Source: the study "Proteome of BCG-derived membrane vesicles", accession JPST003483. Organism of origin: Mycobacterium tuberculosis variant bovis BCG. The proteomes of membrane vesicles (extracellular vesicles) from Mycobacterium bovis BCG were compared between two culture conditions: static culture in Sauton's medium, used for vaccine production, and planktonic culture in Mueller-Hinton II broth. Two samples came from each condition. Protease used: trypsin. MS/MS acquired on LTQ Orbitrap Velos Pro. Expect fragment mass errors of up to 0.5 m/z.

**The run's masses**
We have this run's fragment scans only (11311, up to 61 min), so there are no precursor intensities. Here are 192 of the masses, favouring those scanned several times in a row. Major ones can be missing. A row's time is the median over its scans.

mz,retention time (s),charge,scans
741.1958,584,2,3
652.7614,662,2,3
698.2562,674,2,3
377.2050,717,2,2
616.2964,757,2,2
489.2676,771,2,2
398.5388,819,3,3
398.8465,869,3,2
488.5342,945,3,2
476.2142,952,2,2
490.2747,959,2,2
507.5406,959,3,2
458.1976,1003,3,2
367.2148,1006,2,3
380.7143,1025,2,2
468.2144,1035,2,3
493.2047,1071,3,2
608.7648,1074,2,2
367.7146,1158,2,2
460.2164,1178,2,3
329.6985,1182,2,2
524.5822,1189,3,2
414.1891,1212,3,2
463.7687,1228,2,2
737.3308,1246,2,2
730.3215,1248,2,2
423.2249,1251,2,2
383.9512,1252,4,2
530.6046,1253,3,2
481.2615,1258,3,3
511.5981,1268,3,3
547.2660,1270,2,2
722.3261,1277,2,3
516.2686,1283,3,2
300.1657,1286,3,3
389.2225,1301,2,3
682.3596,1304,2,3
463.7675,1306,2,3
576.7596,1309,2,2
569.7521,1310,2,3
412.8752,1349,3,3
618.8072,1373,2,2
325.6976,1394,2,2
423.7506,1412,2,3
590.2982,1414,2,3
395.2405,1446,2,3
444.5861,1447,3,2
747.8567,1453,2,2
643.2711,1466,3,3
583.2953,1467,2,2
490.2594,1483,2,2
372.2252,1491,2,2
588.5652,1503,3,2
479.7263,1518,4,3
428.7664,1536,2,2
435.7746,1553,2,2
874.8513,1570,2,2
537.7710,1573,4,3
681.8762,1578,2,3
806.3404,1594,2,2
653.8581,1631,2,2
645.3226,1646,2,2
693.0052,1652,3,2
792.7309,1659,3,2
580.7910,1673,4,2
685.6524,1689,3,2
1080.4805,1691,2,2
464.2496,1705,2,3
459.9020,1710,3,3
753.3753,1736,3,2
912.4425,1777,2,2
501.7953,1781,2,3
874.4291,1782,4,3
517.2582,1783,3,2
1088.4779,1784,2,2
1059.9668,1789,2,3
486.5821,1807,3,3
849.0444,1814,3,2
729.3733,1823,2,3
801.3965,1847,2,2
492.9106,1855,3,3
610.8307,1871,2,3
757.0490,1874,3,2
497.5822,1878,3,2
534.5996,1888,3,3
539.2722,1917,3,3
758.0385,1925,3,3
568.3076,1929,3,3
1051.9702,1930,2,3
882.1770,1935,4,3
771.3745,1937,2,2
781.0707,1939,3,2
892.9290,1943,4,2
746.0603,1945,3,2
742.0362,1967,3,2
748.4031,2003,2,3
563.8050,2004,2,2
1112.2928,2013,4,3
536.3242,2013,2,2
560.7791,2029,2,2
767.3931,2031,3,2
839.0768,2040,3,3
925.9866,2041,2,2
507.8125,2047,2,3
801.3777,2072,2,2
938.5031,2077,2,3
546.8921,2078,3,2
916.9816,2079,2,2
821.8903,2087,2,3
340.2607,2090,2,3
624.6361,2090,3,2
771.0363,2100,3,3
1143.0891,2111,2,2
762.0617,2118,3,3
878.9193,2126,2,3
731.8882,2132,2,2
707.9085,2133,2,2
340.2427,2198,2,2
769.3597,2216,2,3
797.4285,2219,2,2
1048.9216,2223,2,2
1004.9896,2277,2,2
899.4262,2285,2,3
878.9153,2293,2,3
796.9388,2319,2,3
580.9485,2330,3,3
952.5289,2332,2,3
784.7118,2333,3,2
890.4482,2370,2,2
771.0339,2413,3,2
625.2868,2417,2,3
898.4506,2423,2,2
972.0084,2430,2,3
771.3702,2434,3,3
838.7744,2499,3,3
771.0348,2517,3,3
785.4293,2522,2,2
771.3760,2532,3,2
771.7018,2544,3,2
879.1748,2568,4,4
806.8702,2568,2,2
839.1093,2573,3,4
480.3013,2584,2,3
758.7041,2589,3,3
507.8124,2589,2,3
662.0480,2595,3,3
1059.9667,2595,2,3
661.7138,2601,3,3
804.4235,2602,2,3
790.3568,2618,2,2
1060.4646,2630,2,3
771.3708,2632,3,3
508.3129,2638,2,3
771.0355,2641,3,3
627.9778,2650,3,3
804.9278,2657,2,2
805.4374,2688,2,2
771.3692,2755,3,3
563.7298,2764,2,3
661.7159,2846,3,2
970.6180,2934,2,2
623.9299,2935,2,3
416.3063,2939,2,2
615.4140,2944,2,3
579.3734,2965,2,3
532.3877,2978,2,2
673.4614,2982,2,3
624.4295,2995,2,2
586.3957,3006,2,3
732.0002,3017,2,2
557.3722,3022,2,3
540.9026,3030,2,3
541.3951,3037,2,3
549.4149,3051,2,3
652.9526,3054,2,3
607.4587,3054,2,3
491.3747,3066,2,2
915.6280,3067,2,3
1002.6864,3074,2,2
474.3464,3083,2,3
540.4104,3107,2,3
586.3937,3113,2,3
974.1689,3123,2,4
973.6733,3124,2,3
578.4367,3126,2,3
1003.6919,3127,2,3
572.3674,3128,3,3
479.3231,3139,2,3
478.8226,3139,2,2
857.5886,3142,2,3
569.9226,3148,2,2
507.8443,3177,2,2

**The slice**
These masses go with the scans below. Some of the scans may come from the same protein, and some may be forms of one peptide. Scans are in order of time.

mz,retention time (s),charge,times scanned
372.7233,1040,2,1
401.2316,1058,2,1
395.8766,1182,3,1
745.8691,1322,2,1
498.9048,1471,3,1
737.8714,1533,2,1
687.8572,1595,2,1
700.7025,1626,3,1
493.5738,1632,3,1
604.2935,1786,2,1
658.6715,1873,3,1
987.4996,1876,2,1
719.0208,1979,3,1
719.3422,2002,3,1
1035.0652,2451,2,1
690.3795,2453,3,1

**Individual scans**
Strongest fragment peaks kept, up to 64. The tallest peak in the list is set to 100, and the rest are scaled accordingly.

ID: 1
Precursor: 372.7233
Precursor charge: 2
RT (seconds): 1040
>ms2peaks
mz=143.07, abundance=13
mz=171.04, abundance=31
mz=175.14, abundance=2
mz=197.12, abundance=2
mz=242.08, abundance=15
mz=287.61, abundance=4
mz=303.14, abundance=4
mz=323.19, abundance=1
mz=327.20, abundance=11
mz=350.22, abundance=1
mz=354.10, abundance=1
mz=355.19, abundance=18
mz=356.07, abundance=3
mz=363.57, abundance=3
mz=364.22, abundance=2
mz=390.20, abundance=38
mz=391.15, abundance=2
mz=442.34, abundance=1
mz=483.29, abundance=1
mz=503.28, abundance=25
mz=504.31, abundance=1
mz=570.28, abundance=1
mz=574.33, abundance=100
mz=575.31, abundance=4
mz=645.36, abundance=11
Interpreted peaks: 175.14 (y1), 303.14 (y2), 390.20 (y3), 503.28 (y4), 574.33 (y5), 287.61 (y5(2+)), 645.36 (y6), 171.04 (b2), 242.08 (b3), 355.19 (b4), 570.28 (b6), 143.07 (a2), 327.20 (a4), 363.57 (precursor-H2O(2+)), 356.07 (b4 M+1), 391.15 (y3 M+1), 504.31 (y4 M+1), 575.31 (y5 M+1)
Candidates:
1. VAAISQR, secure, 99%
From: Probable cytosol aminopeptidase (pepA, P9WHT3)

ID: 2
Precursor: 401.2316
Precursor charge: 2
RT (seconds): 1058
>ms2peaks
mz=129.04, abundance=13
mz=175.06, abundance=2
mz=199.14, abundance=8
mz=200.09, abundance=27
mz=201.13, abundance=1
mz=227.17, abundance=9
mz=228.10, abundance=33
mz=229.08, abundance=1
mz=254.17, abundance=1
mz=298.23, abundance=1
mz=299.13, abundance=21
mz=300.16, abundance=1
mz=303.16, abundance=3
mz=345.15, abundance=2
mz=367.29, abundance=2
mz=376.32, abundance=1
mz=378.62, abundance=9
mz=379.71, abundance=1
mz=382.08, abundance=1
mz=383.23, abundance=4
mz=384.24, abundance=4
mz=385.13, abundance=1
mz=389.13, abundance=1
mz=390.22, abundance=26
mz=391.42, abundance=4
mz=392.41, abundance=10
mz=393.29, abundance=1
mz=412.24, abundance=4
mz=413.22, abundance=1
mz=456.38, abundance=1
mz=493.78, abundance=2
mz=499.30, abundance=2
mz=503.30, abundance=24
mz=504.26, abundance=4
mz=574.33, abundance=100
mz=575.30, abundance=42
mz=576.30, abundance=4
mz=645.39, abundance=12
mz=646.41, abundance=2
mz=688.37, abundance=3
Compared with scan 1, this peptide measures about 57.02 Da heavier. Recurring here: scan 1's y1, y2, y3, y4, y5 and y6. Shifted by that mass: that scan's b2 to 228.10, b3 to 299.13, b4 to 412.24.
Interpreted peaks: 175.06 (y1), 303.16 (y2), 390.22 (y3), 503.30 (y4), 574.33 (y5), 645.39 (y6), 228.10 (b2), 299.13 (b3), 412.24 (b4), 499.30 (b5), 129.04 (a1), 200.09 (a2), 384.24 (a4), 392.41 (precursor-H2O(2+)), 391.42 (y3 M+1), 413.22 (b4 M+1), 504.26 (y4 M+1), 575.30 (y5 M+1), 646.41 (y6 M+1)
Candidates:
1. [Carbamidomethyl]-VAAISQR, probable, 85%
From: Probable cytosol aminopeptidase (pepA, P9WHT3)

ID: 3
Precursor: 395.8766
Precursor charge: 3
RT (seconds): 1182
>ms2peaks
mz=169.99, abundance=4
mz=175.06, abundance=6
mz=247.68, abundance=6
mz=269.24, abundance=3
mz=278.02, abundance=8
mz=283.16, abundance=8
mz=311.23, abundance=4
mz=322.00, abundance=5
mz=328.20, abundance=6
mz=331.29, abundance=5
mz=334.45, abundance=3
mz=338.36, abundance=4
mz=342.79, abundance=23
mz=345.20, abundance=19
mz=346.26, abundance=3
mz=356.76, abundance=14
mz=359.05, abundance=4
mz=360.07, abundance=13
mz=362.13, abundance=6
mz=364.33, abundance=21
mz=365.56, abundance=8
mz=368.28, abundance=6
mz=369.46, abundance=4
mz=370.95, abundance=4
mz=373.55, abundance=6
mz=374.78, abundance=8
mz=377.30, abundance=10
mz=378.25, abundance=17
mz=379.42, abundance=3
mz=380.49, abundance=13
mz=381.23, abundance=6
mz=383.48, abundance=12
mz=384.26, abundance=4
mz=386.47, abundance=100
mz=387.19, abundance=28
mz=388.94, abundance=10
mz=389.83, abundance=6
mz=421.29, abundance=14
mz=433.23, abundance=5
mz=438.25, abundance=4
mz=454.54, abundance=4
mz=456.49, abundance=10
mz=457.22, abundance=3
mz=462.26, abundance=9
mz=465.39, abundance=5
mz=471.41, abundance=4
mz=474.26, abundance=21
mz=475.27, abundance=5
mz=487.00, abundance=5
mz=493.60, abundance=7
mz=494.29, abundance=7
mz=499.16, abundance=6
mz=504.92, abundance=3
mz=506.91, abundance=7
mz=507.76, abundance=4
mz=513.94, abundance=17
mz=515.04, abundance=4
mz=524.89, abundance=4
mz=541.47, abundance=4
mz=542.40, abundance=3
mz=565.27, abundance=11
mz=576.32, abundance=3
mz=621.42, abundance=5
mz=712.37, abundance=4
Interpreted peaks: 175.06 (y1), 345.20 (y3), 474.26 (y4), 621.42 (y5), 311.23 (y5(2+)), 494.29 (b4), 565.27 (b5), 283.16 (b5(2+)), 712.37 (b6), 356.76 (b6(2+)), 421.29 (b7(2+)), 328.20 (y3-NH3), 475.27 (y4 M+1)
Candidates:
1. HRAEAFEAVR, secure, 99%
From: Trehalose-binding lipoprotein LpqY (lpqY, P9WGU9)

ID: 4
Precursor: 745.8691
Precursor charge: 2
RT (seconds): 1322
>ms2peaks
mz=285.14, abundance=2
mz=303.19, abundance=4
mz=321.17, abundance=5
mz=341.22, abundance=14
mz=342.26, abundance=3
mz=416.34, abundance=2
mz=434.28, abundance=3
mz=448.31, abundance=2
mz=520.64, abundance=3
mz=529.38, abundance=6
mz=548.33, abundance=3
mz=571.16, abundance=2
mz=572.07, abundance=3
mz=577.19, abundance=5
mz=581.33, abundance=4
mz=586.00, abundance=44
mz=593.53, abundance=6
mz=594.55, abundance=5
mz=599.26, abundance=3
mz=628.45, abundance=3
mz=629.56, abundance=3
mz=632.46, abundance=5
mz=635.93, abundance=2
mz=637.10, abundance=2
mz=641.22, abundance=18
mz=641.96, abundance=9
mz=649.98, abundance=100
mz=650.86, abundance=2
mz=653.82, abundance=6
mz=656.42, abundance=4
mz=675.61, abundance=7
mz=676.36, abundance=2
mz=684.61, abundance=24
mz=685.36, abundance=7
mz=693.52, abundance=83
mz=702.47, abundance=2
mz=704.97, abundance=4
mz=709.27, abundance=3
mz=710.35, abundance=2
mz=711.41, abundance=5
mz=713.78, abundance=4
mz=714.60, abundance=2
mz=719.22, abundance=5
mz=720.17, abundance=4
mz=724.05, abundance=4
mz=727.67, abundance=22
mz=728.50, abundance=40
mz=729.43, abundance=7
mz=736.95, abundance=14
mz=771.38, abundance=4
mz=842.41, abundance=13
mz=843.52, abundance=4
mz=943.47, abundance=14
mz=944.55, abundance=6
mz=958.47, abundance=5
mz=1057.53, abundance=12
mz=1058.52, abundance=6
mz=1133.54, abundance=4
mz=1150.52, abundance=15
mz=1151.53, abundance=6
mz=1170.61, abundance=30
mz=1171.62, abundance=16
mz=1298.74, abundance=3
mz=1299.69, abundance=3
Interpreted peaks: 321.17 (y3), 434.28 (y4), 548.33 (y5), 1150.52 (y11), 653.82 (y12(2+)), 341.22 (b3), 656.42 (b6), 771.38 (b7), 842.41 (b8), 943.47 (b9), 1057.53 (b10), 1170.61 (b11), 586.00 (b11(2+)), 1298.74 (b12), 649.98 (b12(2+)), 693.52 (b13(2+)), 303.19 (y3-H2O), 416.34 (y4-H2O), 1133.54 (y11-NH3), 628.45 (a6), 736.95 (precursor-H2O(2+)), 843.52 (b8 M+1), 944.55 (b9 M+1), 1058.52 (b10 M+1), 1151.53 (y11 M+1), 1171.62 (b11 M+1), 1299.69 (b12 M+1)
Candidates:
1. ALRPAM[Oxidation]DATNLQSS, secure, 99%
From: DUF1259 domain-containing protein (A4S10_03131, A0A045IDX5)

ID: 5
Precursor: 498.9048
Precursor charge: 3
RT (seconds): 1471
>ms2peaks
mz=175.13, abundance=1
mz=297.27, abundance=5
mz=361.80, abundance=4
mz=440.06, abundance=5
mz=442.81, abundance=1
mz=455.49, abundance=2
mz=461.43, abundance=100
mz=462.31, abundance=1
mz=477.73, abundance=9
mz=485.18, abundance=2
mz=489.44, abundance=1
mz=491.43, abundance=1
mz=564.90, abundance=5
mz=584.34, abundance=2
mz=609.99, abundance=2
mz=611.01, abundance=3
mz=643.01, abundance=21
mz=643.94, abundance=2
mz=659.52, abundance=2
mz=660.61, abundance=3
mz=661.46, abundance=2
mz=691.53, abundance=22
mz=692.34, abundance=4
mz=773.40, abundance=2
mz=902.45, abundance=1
Interpreted peaks: 297.27 (y4(2+)), 361.80 (y5(2+)), 564.90 (y9(2+)), 643.01 (y11(2+)), 691.53 (y12(2+)), 461.43 (y12(3+)), 773.40 (b8), 902.45 (b9)
Candidates:
1. IPGVM[Oxidation]GSDEFRDR, secure, 99%
From: Probable cytosol aminopeptidase (pepA, P9WHT3)

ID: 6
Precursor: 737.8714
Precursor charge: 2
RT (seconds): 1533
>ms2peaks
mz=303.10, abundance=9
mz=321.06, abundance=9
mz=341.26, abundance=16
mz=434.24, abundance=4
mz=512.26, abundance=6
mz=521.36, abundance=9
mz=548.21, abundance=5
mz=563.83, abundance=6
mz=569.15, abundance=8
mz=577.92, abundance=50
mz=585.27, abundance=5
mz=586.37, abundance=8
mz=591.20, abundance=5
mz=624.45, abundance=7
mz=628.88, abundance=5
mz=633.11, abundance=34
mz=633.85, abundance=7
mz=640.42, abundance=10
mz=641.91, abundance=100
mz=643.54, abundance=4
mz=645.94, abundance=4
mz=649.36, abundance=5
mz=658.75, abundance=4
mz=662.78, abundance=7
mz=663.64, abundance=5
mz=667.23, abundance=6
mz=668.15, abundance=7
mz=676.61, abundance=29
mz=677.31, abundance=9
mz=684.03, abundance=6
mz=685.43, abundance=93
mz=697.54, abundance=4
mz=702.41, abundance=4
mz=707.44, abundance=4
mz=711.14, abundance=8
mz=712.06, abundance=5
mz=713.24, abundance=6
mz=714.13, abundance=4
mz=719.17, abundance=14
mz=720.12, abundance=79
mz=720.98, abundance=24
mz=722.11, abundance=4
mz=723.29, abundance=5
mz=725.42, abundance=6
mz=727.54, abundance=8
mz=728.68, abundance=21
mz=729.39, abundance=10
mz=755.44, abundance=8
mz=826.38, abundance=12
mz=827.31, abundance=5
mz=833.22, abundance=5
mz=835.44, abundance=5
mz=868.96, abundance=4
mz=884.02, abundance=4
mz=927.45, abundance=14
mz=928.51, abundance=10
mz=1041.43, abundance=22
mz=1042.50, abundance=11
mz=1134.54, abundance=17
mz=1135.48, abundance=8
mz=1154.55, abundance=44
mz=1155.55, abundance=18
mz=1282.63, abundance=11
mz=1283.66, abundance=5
Compared with scan 4, this peptide measures about 16.00 Da lighter. Shared peaks include scan 4's b3, y3, y4 and y5. Moved by the same mass: that scan's b6 to 640.42, b7 to 755.44, b8 to 826.38, b9 to 927.45, b10 to 1041.43.
Interpreted peaks: 321.06 (y3), 434.24 (y4), 548.21 (y5), 649.36 (y6), 720.12 (y7), 835.44 (y8), 1134.54 (y11), 645.94 (y12(2+)), 341.26 (b3), 640.42 (b6), 755.44 (b7), 826.38 (b8), 927.45 (b9), 1041.43 (b10), 521.36 (b10(2+)), 1154.55 (b11), 577.92 (b11(2+)), 1282.63 (b12), 641.91 (b12(2+)), 685.43 (b13(2+)), 303.10 (y3-H2O), 728.68 (precursor-H2O(2+)), 720.98 (y7 M+1), 827.31 (b8 M+1), 928.51 (b9 M+1), 1042.50 (b10 M+1), 1135.48 (y11 M+1), 1155.55 (b11 M+1), 1283.66 (b12 M+1)
Candidates:
1. ALRPAMDATNLQSS, secure, 99%
From: DUF1259 domain-containing protein (A4S10_03131, A0A045IDX5)

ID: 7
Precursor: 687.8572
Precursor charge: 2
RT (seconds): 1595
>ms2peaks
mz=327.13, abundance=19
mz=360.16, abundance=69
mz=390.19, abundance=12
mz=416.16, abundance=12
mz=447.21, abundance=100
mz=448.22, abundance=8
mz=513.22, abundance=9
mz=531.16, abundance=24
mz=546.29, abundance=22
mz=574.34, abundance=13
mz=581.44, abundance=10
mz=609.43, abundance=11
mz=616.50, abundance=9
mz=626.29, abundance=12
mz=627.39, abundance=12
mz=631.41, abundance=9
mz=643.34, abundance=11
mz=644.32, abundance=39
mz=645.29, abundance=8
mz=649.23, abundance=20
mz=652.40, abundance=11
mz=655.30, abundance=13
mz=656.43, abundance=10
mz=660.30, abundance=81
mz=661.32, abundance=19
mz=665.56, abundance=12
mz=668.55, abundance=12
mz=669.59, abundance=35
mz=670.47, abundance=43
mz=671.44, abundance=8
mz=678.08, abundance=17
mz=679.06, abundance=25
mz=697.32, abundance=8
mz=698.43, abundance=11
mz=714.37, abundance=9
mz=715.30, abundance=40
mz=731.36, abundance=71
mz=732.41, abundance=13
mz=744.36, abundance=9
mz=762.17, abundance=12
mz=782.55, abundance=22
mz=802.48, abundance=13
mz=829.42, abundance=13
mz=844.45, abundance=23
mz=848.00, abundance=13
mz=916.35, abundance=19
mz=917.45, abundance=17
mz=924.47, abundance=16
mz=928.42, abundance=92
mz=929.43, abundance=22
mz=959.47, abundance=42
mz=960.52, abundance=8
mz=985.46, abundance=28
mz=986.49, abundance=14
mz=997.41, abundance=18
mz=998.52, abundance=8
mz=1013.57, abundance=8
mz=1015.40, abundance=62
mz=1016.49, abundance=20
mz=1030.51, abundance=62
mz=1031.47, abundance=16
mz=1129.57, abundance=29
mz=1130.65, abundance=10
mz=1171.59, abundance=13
Interpreted peaks: 360.16 (y3), 447.21 (y4), 546.29 (y5), 660.30 (y6), 731.36 (y7), 844.45 (y8), 959.47 (y9), 1030.51 (y10), 1129.57 (y11), 416.16 (b4), 531.16 (b5), 644.32 (b6), 715.30 (b7), 829.42 (b8), 928.42 (b9), 1015.40 (b10), 643.34 (y6-NH3), 714.37 (y7-NH3), 1013.57 (y10-NH3), 327.13 (b3-H2O), 513.22 (b5-H2O), 626.29 (b6-H2O), 697.32 (b7-H2O), 997.41 (b10-H2O), 679.06 (precursor-H2O(2+)), 448.22 (y4 M+1), 645.29 (b6 M+1), 661.32 (y6 M+1), 732.41 (y7 M+1), 929.43 (b9 M+1), 960.52 (y9 M+1), 998.52 (b10-H2O M+1), 1016.49 (b10 M+1), 1031.47 (y10 M+1), 1130.65 (y11 M+1)
Candidates:
1. [Carbamidomethyl]-STVADLANVSGQR, favoured, 70%
From: Probable cytosol aminopeptidase (pepA, P9WHT3), if the peptide is right

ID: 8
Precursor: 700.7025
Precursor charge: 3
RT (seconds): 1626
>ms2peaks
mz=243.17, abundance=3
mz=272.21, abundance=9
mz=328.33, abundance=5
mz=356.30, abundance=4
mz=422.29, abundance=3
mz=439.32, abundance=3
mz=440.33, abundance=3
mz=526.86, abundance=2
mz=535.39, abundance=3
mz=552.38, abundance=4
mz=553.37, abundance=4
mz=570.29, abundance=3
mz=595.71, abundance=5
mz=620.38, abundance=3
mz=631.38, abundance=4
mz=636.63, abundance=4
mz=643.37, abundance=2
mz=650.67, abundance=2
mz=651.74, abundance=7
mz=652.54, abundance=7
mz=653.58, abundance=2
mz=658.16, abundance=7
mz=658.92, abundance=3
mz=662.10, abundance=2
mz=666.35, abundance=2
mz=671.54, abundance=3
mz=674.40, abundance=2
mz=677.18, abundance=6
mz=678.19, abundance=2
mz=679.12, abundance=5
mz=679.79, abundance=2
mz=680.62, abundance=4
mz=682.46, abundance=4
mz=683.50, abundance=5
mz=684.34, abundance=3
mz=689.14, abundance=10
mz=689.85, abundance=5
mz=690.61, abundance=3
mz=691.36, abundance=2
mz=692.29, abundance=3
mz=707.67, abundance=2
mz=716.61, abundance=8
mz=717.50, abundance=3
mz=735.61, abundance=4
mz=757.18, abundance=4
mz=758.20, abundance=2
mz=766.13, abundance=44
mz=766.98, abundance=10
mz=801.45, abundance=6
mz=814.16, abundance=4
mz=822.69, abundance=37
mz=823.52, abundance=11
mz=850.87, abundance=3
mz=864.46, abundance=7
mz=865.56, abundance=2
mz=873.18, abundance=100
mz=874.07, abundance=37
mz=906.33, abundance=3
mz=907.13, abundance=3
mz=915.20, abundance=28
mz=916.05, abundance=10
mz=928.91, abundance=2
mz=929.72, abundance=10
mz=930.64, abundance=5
Interpreted peaks: 272.21 (y2), 631.38 (y5), 801.45 (y7), 526.86 (y9(2+)), 716.61 (y12(2+)), 766.13 (y13(2+)), 822.69 (y14(2+)), 873.18 (y15(2+)), 929.72 (y16(2+)), 243.17 (b3), 356.30 (b4), 570.29 (b6), 915.20 (b17(2+))
Candidates:
1. AGNITIVELHNHGLTEEPR, secure, 99%
From: DUF1259 domain-containing protein (A4S10_03131, A0A045IDX5)

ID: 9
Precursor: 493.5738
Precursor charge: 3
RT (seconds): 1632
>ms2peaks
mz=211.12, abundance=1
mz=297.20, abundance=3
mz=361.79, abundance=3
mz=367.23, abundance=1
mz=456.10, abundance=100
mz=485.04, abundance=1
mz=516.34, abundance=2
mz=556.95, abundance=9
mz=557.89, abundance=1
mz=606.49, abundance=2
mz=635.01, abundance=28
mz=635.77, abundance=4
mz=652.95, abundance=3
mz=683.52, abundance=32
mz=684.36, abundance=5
Against scan 5, this peptide measures about 15.99 Da lighter. The peaks in common include that scan's y4(2+) and y5(2+). Shifted by that mass, divided by the ion's charge: scan 5's y9(2+) to 556.95, y11(2+) to 635.01, y12(2+) to 683.52, y12(3+) to 456.10.
Interpreted peaks: 297.20 (y4(2+)), 361.79 (y5(2+)), 556.95 (y9(2+)), 606.49 (y10(2+)), 635.01 (y11(2+)), 683.52 (y12(2+)), 456.10 (y12(3+)), 211.12 (b2), 367.23 (b4), 652.95 (b12(2+))
Candidates:
1. IPGVMGSDEFRDR, secure, 99%
From: Probable cytosol aminopeptidase (pepA, P9WHT3)

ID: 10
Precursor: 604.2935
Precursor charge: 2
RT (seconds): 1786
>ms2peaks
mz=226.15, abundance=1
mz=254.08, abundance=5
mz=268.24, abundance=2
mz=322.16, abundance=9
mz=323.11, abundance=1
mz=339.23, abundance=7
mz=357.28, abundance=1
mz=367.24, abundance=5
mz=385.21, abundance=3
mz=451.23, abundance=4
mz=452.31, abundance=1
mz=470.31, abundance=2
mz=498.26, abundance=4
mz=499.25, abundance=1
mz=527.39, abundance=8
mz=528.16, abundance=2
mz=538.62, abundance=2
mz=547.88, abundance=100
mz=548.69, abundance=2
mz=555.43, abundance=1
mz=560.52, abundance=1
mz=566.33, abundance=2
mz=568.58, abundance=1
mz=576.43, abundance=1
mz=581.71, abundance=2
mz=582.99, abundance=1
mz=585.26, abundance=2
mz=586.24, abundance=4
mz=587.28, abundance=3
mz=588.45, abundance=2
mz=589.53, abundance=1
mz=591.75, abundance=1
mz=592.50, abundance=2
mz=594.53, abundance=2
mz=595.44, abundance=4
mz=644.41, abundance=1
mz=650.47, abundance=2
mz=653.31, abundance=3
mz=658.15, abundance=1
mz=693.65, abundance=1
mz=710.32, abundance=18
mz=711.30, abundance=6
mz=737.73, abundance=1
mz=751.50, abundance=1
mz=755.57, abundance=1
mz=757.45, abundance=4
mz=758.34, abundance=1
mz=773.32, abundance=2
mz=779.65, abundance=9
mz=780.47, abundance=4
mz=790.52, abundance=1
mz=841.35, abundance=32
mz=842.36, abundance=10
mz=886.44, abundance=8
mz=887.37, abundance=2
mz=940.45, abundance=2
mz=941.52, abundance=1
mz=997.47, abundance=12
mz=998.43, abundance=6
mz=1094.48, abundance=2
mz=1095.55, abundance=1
Interpreted peaks: 322.16 (y2), 451.23 (y3), 653.31 (y5), 710.32 (y6), 841.35 (y7), 940.45 (y8), 997.47 (y9), 1094.48 (y10), 547.88 (y10(2+)), 367.24 (b4), 498.26 (b5), 757.45 (b8), 886.44 (b9), 339.23 (a4), 470.31 (a5), 527.39 (a6), 595.44 (precursor-H2O(2+)), 452.31 (y3 M+1), 499.25 (b5 M+1), 711.30 (y6 M+1), 758.34 (b8 M+1), 842.36 (y7 M+1), 887.37 (b9 M+1), 941.52 (y8 M+1), 998.43 (y9 M+1), 1095.55 (y10 M+1)
Candidates:
1. IPGVMGSDEFR, secure, 99%
From: Probable cytosol aminopeptidase (pepA, P9WHT3)

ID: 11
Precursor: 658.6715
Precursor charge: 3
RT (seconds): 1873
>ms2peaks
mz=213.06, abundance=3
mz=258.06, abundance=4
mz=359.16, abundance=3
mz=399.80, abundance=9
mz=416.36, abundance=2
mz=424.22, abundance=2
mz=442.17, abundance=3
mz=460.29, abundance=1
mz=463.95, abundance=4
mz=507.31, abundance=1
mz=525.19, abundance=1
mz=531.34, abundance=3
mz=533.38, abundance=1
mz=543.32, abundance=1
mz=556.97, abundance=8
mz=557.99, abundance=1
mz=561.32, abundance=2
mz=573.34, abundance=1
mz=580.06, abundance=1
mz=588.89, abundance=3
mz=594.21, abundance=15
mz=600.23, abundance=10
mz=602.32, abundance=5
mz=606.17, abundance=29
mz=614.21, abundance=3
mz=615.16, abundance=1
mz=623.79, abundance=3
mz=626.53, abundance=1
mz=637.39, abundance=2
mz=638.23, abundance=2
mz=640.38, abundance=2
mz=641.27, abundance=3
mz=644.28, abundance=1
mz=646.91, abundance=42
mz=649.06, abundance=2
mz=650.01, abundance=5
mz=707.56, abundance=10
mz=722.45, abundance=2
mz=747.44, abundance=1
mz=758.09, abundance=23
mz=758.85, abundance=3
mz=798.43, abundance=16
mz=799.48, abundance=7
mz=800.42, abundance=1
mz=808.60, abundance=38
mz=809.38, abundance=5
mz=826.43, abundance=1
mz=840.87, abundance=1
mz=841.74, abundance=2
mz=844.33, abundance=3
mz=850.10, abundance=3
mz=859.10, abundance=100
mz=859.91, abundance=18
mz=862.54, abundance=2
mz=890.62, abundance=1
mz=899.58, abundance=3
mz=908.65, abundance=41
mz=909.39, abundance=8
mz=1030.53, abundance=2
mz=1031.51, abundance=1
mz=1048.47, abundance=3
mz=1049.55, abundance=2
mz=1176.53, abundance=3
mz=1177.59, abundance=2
Interpreted peaks: 531.34 (y5), 602.32 (y6), 798.43 (y8), 399.80 (y8(2+)), 463.95 (y9(2+)), 556.97 (y10(2+)), 614.21 (y11(2+)), 650.01 (y12(2+)), 707.56 (y13(2+)), 758.09 (y14(2+)), 808.60 (y15(2+)), 859.10 (y16(2+)), 908.65 (y17(2+)), 606.17 (y17(3+)), 258.06 (b3), 359.16 (b4), 862.54 (b9), 1048.47 (b10), 1176.53 (b11), 588.89 (b11(2+)), 909.39 (y9-NH3), 850.10 (y16-H2O(2+)), 899.58 (y17-H2O(2+)), 600.23 (y17-H2O(3+)), 442.17 (b5-H2O), 844.33 (b9-H2O), 799.48 (y8 M+1), 1049.55 (b10 M+1), 1177.59 (b11 M+1)
Candidates:
1. SAVTTTDADWKPVADALGR, secure, 99%
From: DUF1259 domain-containing protein (A4S10_03131, A0A045IDX5)

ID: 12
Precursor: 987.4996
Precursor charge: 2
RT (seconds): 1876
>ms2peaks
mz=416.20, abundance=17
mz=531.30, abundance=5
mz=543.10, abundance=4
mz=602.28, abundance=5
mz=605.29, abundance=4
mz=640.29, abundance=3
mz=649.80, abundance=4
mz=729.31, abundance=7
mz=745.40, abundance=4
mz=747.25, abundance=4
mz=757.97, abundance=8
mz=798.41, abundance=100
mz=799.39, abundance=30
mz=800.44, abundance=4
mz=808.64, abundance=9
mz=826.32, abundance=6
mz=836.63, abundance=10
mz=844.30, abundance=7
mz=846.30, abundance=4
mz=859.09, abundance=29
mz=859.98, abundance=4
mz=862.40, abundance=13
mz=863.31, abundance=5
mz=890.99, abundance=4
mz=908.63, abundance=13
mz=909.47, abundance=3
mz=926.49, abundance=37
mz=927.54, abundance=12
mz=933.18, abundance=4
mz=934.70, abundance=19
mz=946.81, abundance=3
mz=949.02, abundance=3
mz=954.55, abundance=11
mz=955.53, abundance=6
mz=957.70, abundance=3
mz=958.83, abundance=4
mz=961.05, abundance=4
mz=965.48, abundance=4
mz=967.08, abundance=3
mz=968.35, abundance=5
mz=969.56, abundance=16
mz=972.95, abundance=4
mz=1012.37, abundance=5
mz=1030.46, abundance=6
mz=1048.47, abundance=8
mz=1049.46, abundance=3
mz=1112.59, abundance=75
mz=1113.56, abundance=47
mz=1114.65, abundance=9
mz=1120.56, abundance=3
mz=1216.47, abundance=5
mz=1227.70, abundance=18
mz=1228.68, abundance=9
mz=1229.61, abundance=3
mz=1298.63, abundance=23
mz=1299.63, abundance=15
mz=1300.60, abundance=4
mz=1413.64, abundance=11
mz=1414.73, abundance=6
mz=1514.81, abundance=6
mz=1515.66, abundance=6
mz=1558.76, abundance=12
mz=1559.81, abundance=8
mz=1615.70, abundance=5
Same neutral mass as scan 11, in a different charge state and at about the same time. Recurring here: scan 11's y5, y6, y8, y12(2+), y14(2+), y15(2+), y16(2+) and y17(2+).
Interpreted peaks: 416.20 (y4), 531.30 (y5), 602.28 (y6), 798.41 (y8), 926.49 (y9), 1112.59 (y10), 1227.70 (y11), 1298.63 (y12), 649.80 (y12(2+)), 1413.64 (y13), 1514.81 (y14), 757.97 (y14(2+)), 1615.70 (y15), 808.64 (y15(2+)), 859.09 (y16(2+)), 908.63 (y17(2+)), 747.25 (b8), 862.40 (b9), 1048.47 (b10), 1558.76 (b15), 605.29 (y11-H2O(2+)), 543.10 (b6-H2O), 729.31 (b8-H2O), 844.30 (b9-H2O), 1030.46 (b10-H2O), 799.39 (y8 M+1), 863.31 (b9 M+1), 927.54 (y9 M+1), 1049.46 (b10 M+1), 1113.56 (y10 M+1), 1228.68 (y11 M+1), 1299.63 (y12 M+1), 1414.73 (y13 M+1), 1515.66 (y14 M+1), 1559.81 (b15 M+1)
Candidates:
1. SAVTTTDADWKPVADALGR, secure, 99%
From: DUF1259 domain-containing protein (A4S10_03131, A0A045IDX5)

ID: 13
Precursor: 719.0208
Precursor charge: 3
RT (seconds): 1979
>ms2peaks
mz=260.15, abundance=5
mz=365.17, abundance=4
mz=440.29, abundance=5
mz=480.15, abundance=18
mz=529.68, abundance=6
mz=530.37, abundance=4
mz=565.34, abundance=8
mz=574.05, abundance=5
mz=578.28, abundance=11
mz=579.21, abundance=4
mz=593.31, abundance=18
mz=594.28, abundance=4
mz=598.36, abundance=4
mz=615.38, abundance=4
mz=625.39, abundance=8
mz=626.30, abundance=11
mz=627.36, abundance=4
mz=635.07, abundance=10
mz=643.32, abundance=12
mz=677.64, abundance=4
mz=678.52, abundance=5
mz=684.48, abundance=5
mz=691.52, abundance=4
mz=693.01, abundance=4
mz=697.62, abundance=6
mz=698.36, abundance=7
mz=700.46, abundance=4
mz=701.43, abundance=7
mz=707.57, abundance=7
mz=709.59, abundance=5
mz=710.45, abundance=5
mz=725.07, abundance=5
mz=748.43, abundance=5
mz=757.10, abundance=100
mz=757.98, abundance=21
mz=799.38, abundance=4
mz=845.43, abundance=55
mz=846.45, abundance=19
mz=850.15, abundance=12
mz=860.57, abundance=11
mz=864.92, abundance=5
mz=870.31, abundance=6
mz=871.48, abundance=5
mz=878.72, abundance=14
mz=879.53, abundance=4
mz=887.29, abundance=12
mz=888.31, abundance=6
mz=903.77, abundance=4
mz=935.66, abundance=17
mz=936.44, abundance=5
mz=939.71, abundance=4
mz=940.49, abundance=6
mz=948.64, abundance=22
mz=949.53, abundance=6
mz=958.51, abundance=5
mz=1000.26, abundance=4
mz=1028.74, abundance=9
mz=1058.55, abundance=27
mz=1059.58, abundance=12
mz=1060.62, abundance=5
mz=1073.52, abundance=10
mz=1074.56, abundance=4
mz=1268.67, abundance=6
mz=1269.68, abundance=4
Interpreted peaks: 260.15 (y2), 1058.55 (y9), 529.68 (y9(2+)), 1268.67 (y11), 635.07 (y11(2+)), 757.10 (y13(2+)), 850.15 (y14(2+)), 878.72 (y15(2+)), 935.66 (y16(2+)), 1000.26 (y17(2+)), 1028.74 (y18(2+)), 643.32 (b6), 887.29 (b8), 948.64 (b17(2+)), 888.31 (b8 M+1), 1059.58 (y9 M+1), 1269.68 (y11 M+1)
Candidates:
1. VGENGWPM[Oxidation]PLPDDLKDDLK, secure, 99%
From: Probable cytosol aminopeptidase (pepA, P9WHT3)

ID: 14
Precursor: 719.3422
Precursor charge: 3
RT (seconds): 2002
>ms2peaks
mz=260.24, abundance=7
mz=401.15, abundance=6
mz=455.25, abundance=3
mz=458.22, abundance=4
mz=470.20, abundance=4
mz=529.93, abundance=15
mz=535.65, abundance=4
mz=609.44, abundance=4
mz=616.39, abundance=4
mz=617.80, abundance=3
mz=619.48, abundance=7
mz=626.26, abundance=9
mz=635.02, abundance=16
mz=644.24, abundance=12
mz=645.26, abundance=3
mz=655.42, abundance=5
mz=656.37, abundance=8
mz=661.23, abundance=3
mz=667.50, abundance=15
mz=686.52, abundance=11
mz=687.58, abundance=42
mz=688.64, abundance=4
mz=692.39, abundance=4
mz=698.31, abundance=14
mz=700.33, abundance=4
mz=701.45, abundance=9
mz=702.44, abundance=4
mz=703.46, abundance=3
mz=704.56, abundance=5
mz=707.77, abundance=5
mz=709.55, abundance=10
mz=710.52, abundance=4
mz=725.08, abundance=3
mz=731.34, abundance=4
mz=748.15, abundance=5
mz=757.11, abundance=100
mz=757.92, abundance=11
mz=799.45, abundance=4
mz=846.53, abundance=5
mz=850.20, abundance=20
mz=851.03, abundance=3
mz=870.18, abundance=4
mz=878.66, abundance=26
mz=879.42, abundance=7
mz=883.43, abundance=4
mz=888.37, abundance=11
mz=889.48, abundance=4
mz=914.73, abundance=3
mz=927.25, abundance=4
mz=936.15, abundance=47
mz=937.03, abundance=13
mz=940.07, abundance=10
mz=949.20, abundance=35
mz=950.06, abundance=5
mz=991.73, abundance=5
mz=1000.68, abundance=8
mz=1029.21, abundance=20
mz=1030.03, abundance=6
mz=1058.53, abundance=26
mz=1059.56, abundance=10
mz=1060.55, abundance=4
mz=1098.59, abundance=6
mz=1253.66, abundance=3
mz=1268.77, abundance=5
Against scan 13, this peptide measures about 0.96 Da heavier. Recurring here: scan 13's y11, y11(2+), y13(2+), y14(2+), y15(2+), y16(2+), y17(2+) and y18(2+).
Interpreted peaks: 260.24 (y2), 731.34 (y6), 846.53 (y7), 1058.53 (y9), 529.93 (y9(2+)), 1268.77 (y11), 635.02 (y11(2+)), 757.11 (y13(2+)), 850.20 (y14(2+)), 878.66 (y15(2+)), 936.15 (y16(2+)), 1000.68 (y17(2+)), 667.50 (y17(3+)), 1029.21 (y18(2+)), 686.52 (y18(3+)), 401.15 (b4), 458.22 (b5), 644.24 (b6), 888.37 (b8), 1098.59 (b10), 949.20 (b17(2+)), 940.07 (b17-H2O(2+)), 645.26 (b6 M+1), 889.48 (b8 M+1), 1059.56 (y9 M+1)
Candidates:
1. VGEN[Deamidated]GWPM[Oxidation]PLPDDLKDDLK, secure, 98%
From: Probable cytosol aminopeptidase (pepA, P9WHT3)

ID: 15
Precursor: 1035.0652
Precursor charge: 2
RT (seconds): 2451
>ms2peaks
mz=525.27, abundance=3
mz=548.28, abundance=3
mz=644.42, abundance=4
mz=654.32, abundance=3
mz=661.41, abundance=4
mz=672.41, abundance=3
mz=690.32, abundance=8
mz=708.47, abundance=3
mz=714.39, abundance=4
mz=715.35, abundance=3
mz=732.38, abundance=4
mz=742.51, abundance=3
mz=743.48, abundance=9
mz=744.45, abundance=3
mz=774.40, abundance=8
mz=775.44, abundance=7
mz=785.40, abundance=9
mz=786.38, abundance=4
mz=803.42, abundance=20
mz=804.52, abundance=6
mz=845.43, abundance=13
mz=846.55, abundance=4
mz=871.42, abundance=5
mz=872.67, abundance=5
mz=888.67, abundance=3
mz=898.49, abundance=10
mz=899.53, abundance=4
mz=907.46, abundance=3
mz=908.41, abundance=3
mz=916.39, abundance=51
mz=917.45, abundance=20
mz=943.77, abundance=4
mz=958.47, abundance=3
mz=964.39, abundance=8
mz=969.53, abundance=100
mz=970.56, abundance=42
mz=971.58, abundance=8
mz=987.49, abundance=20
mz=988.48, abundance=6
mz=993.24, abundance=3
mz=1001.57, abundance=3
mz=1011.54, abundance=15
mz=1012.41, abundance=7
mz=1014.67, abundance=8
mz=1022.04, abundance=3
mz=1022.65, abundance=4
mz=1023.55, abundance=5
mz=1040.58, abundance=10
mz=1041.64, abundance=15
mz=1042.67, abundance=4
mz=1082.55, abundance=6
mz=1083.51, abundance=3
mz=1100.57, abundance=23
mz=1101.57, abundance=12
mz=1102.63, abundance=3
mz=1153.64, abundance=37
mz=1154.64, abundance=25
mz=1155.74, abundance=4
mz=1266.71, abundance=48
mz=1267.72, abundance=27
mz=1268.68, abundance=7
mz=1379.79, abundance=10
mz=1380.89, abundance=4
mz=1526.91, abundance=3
Interpreted peaks: 644.42 (y5), 743.48 (y6), 969.53 (y8), 1040.58 (y9), 1153.64 (y10), 1266.71 (y11), 1379.79 (y12), 1526.91 (y13), 907.46 (y16(2+)), 964.39 (y17(2+)), 690.32 (b7), 803.42 (b8), 916.39 (b9), 1100.57 (b11), 1023.55 (y9-NH3), 525.27 (b6-H2O), 672.41 (b7-H2O), 785.40 (b8-H2O), 898.49 (b9-H2O), 1011.54 (b10-H2O), 1082.55 (b11-H2O), 1001.57 (a10), 744.45 (y6 M+1), 804.52 (b8 M+1), 917.45 (b9 M+1), 970.56 (y8 M+1), 1012.41 (b10-H2O M+1), 1101.57 (b11 M+1), 1154.64 (y10 M+1), 1267.72 (y11 M+1), 1380.89 (y12 M+1)
Candidates:
1. AAIN[Deamidated]GDFILIAPEVQEVIR, probable, 95%
From: DUF1259 domain-containing protein (A4S10_03131, A0A045IDX5)

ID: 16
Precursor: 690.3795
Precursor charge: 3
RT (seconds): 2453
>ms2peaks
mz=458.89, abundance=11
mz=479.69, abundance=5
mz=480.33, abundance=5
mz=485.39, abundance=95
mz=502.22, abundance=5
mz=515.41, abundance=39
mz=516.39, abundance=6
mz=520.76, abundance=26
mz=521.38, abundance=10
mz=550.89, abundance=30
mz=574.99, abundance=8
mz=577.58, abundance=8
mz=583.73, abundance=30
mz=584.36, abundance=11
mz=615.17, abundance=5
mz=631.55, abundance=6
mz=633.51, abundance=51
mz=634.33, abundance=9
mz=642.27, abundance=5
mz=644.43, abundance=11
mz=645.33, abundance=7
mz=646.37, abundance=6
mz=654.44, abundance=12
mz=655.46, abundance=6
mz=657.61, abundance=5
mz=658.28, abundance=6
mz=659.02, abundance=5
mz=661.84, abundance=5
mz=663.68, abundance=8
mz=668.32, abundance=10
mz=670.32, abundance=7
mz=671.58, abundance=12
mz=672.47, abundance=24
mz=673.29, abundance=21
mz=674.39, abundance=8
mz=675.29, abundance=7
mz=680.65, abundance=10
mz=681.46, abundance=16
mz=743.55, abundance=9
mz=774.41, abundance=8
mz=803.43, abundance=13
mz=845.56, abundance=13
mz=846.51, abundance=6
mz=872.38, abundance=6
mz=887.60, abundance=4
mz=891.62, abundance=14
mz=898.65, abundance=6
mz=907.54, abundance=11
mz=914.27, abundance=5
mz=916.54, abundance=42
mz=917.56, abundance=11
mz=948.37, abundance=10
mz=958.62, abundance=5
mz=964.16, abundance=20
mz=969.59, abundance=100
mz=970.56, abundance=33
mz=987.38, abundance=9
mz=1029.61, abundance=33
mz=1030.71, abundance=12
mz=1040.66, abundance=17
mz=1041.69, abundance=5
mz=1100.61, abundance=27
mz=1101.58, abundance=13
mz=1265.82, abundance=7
The same neutral mass as scan 15, at another charge and at about the same time. Recurring here: that scan's b9, b11, y5, y6, y8, y9, y16(2+) and y17(2+).
Interpreted peaks: 644.43 (y5), 743.55 (y6), 872.38 (y7), 969.59 (y8), 485.39 (y8(2+)), 1040.66 (y9), 520.76 (y9(2+)), 577.58 (y10(2+)), 907.54 (y16(2+)), 964.16 (y17(2+)), 803.43 (b8), 916.54 (b9), 458.89 (b9(2+)), 1029.61 (b10), 515.41 (b10(2+)), 1100.61 (b11), 550.89 (b11(2+)), 891.62 (b17(2+)), 948.37 (b18(2+)), 681.46 (y12-H2O(2+)), 917.56 (b9 M+1), 970.56 (y8 M+1), 1030.71 (b10 M+1), 1041.69 (y9 M+1), 1101.58 (b11 M+1)
Candidates:
1. AAIN[Deamidated]GDFILIAPEVQEVIR, probable, 90%
From: DUF1259 domain-containing protein (A4S10_03131, A0A045IDX5)

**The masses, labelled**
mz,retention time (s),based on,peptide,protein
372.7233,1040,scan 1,VAAISQR,pepA
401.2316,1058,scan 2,[Carbamidomethyl]-VAAISQR,pepA
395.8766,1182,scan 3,HRAEAFEAVR,lpqY
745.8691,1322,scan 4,ALRPAM[Oxidation]DATNLQSS,DUF1259 domain-containing protein (A0A045IDX5)
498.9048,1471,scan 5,IPGVM[Oxidation]GSDEFRDR,pepA
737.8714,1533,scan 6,ALRPAMDATNLQSS,DUF1259 domain-containing protein (A0A045IDX5)
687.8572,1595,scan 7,[Carbamidomethyl]-STVADLANVSGQR (uncertain),"pepA, if the peptide is right"
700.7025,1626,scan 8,AGNITIVELHNHGLTEEPR,DUF1259 domain-containing protein (A0A045IDX5)
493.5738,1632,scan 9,IPGVMGSDEFRDR,pepA
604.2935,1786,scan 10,IPGVMGSDEFR,pepA
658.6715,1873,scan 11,SAVTTTDADWKPVADALGR,DUF1259 domain-containing protein (A0A045IDX5)
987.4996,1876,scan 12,SAVTTTDADWKPVADALGR,DUF1259 domain-containing protein (A0A045IDX5)
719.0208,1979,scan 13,VGENGWPM[Oxidation]PLPDDLKDDLK,pepA
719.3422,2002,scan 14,VGEN[Deamidated]GWPM[Oxidation]PLPDDLKDDLK,pepA
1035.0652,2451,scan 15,AAIN[Deamidated]GDFILIAPEVQEVIR,DUF1259 domain-containing protein (A0A045IDX5)
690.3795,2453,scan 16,AAIN[Deamidated]GDFILIAPEVQEVIR,DUF1259 domain-containing protein (A0A045IDX5)

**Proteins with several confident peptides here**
- Scans 1, 2, 5, 9, 10, 13 and 14: 4 peptides of Probable cytosol aminopeptidase (pepA, P9WHT3). These scans cover residues 401-439 of its 515 residues. Scan 7 may belong here too.
- Scans 4, 6, 8, 11, 12, 15 and 16: 4 peptides of DUF1259 domain-containing protein (A4S10_03131, A0A045IDX5). These scans cover residues 42-60, 250-268, 272-290 and 308-321 of its 321 residues.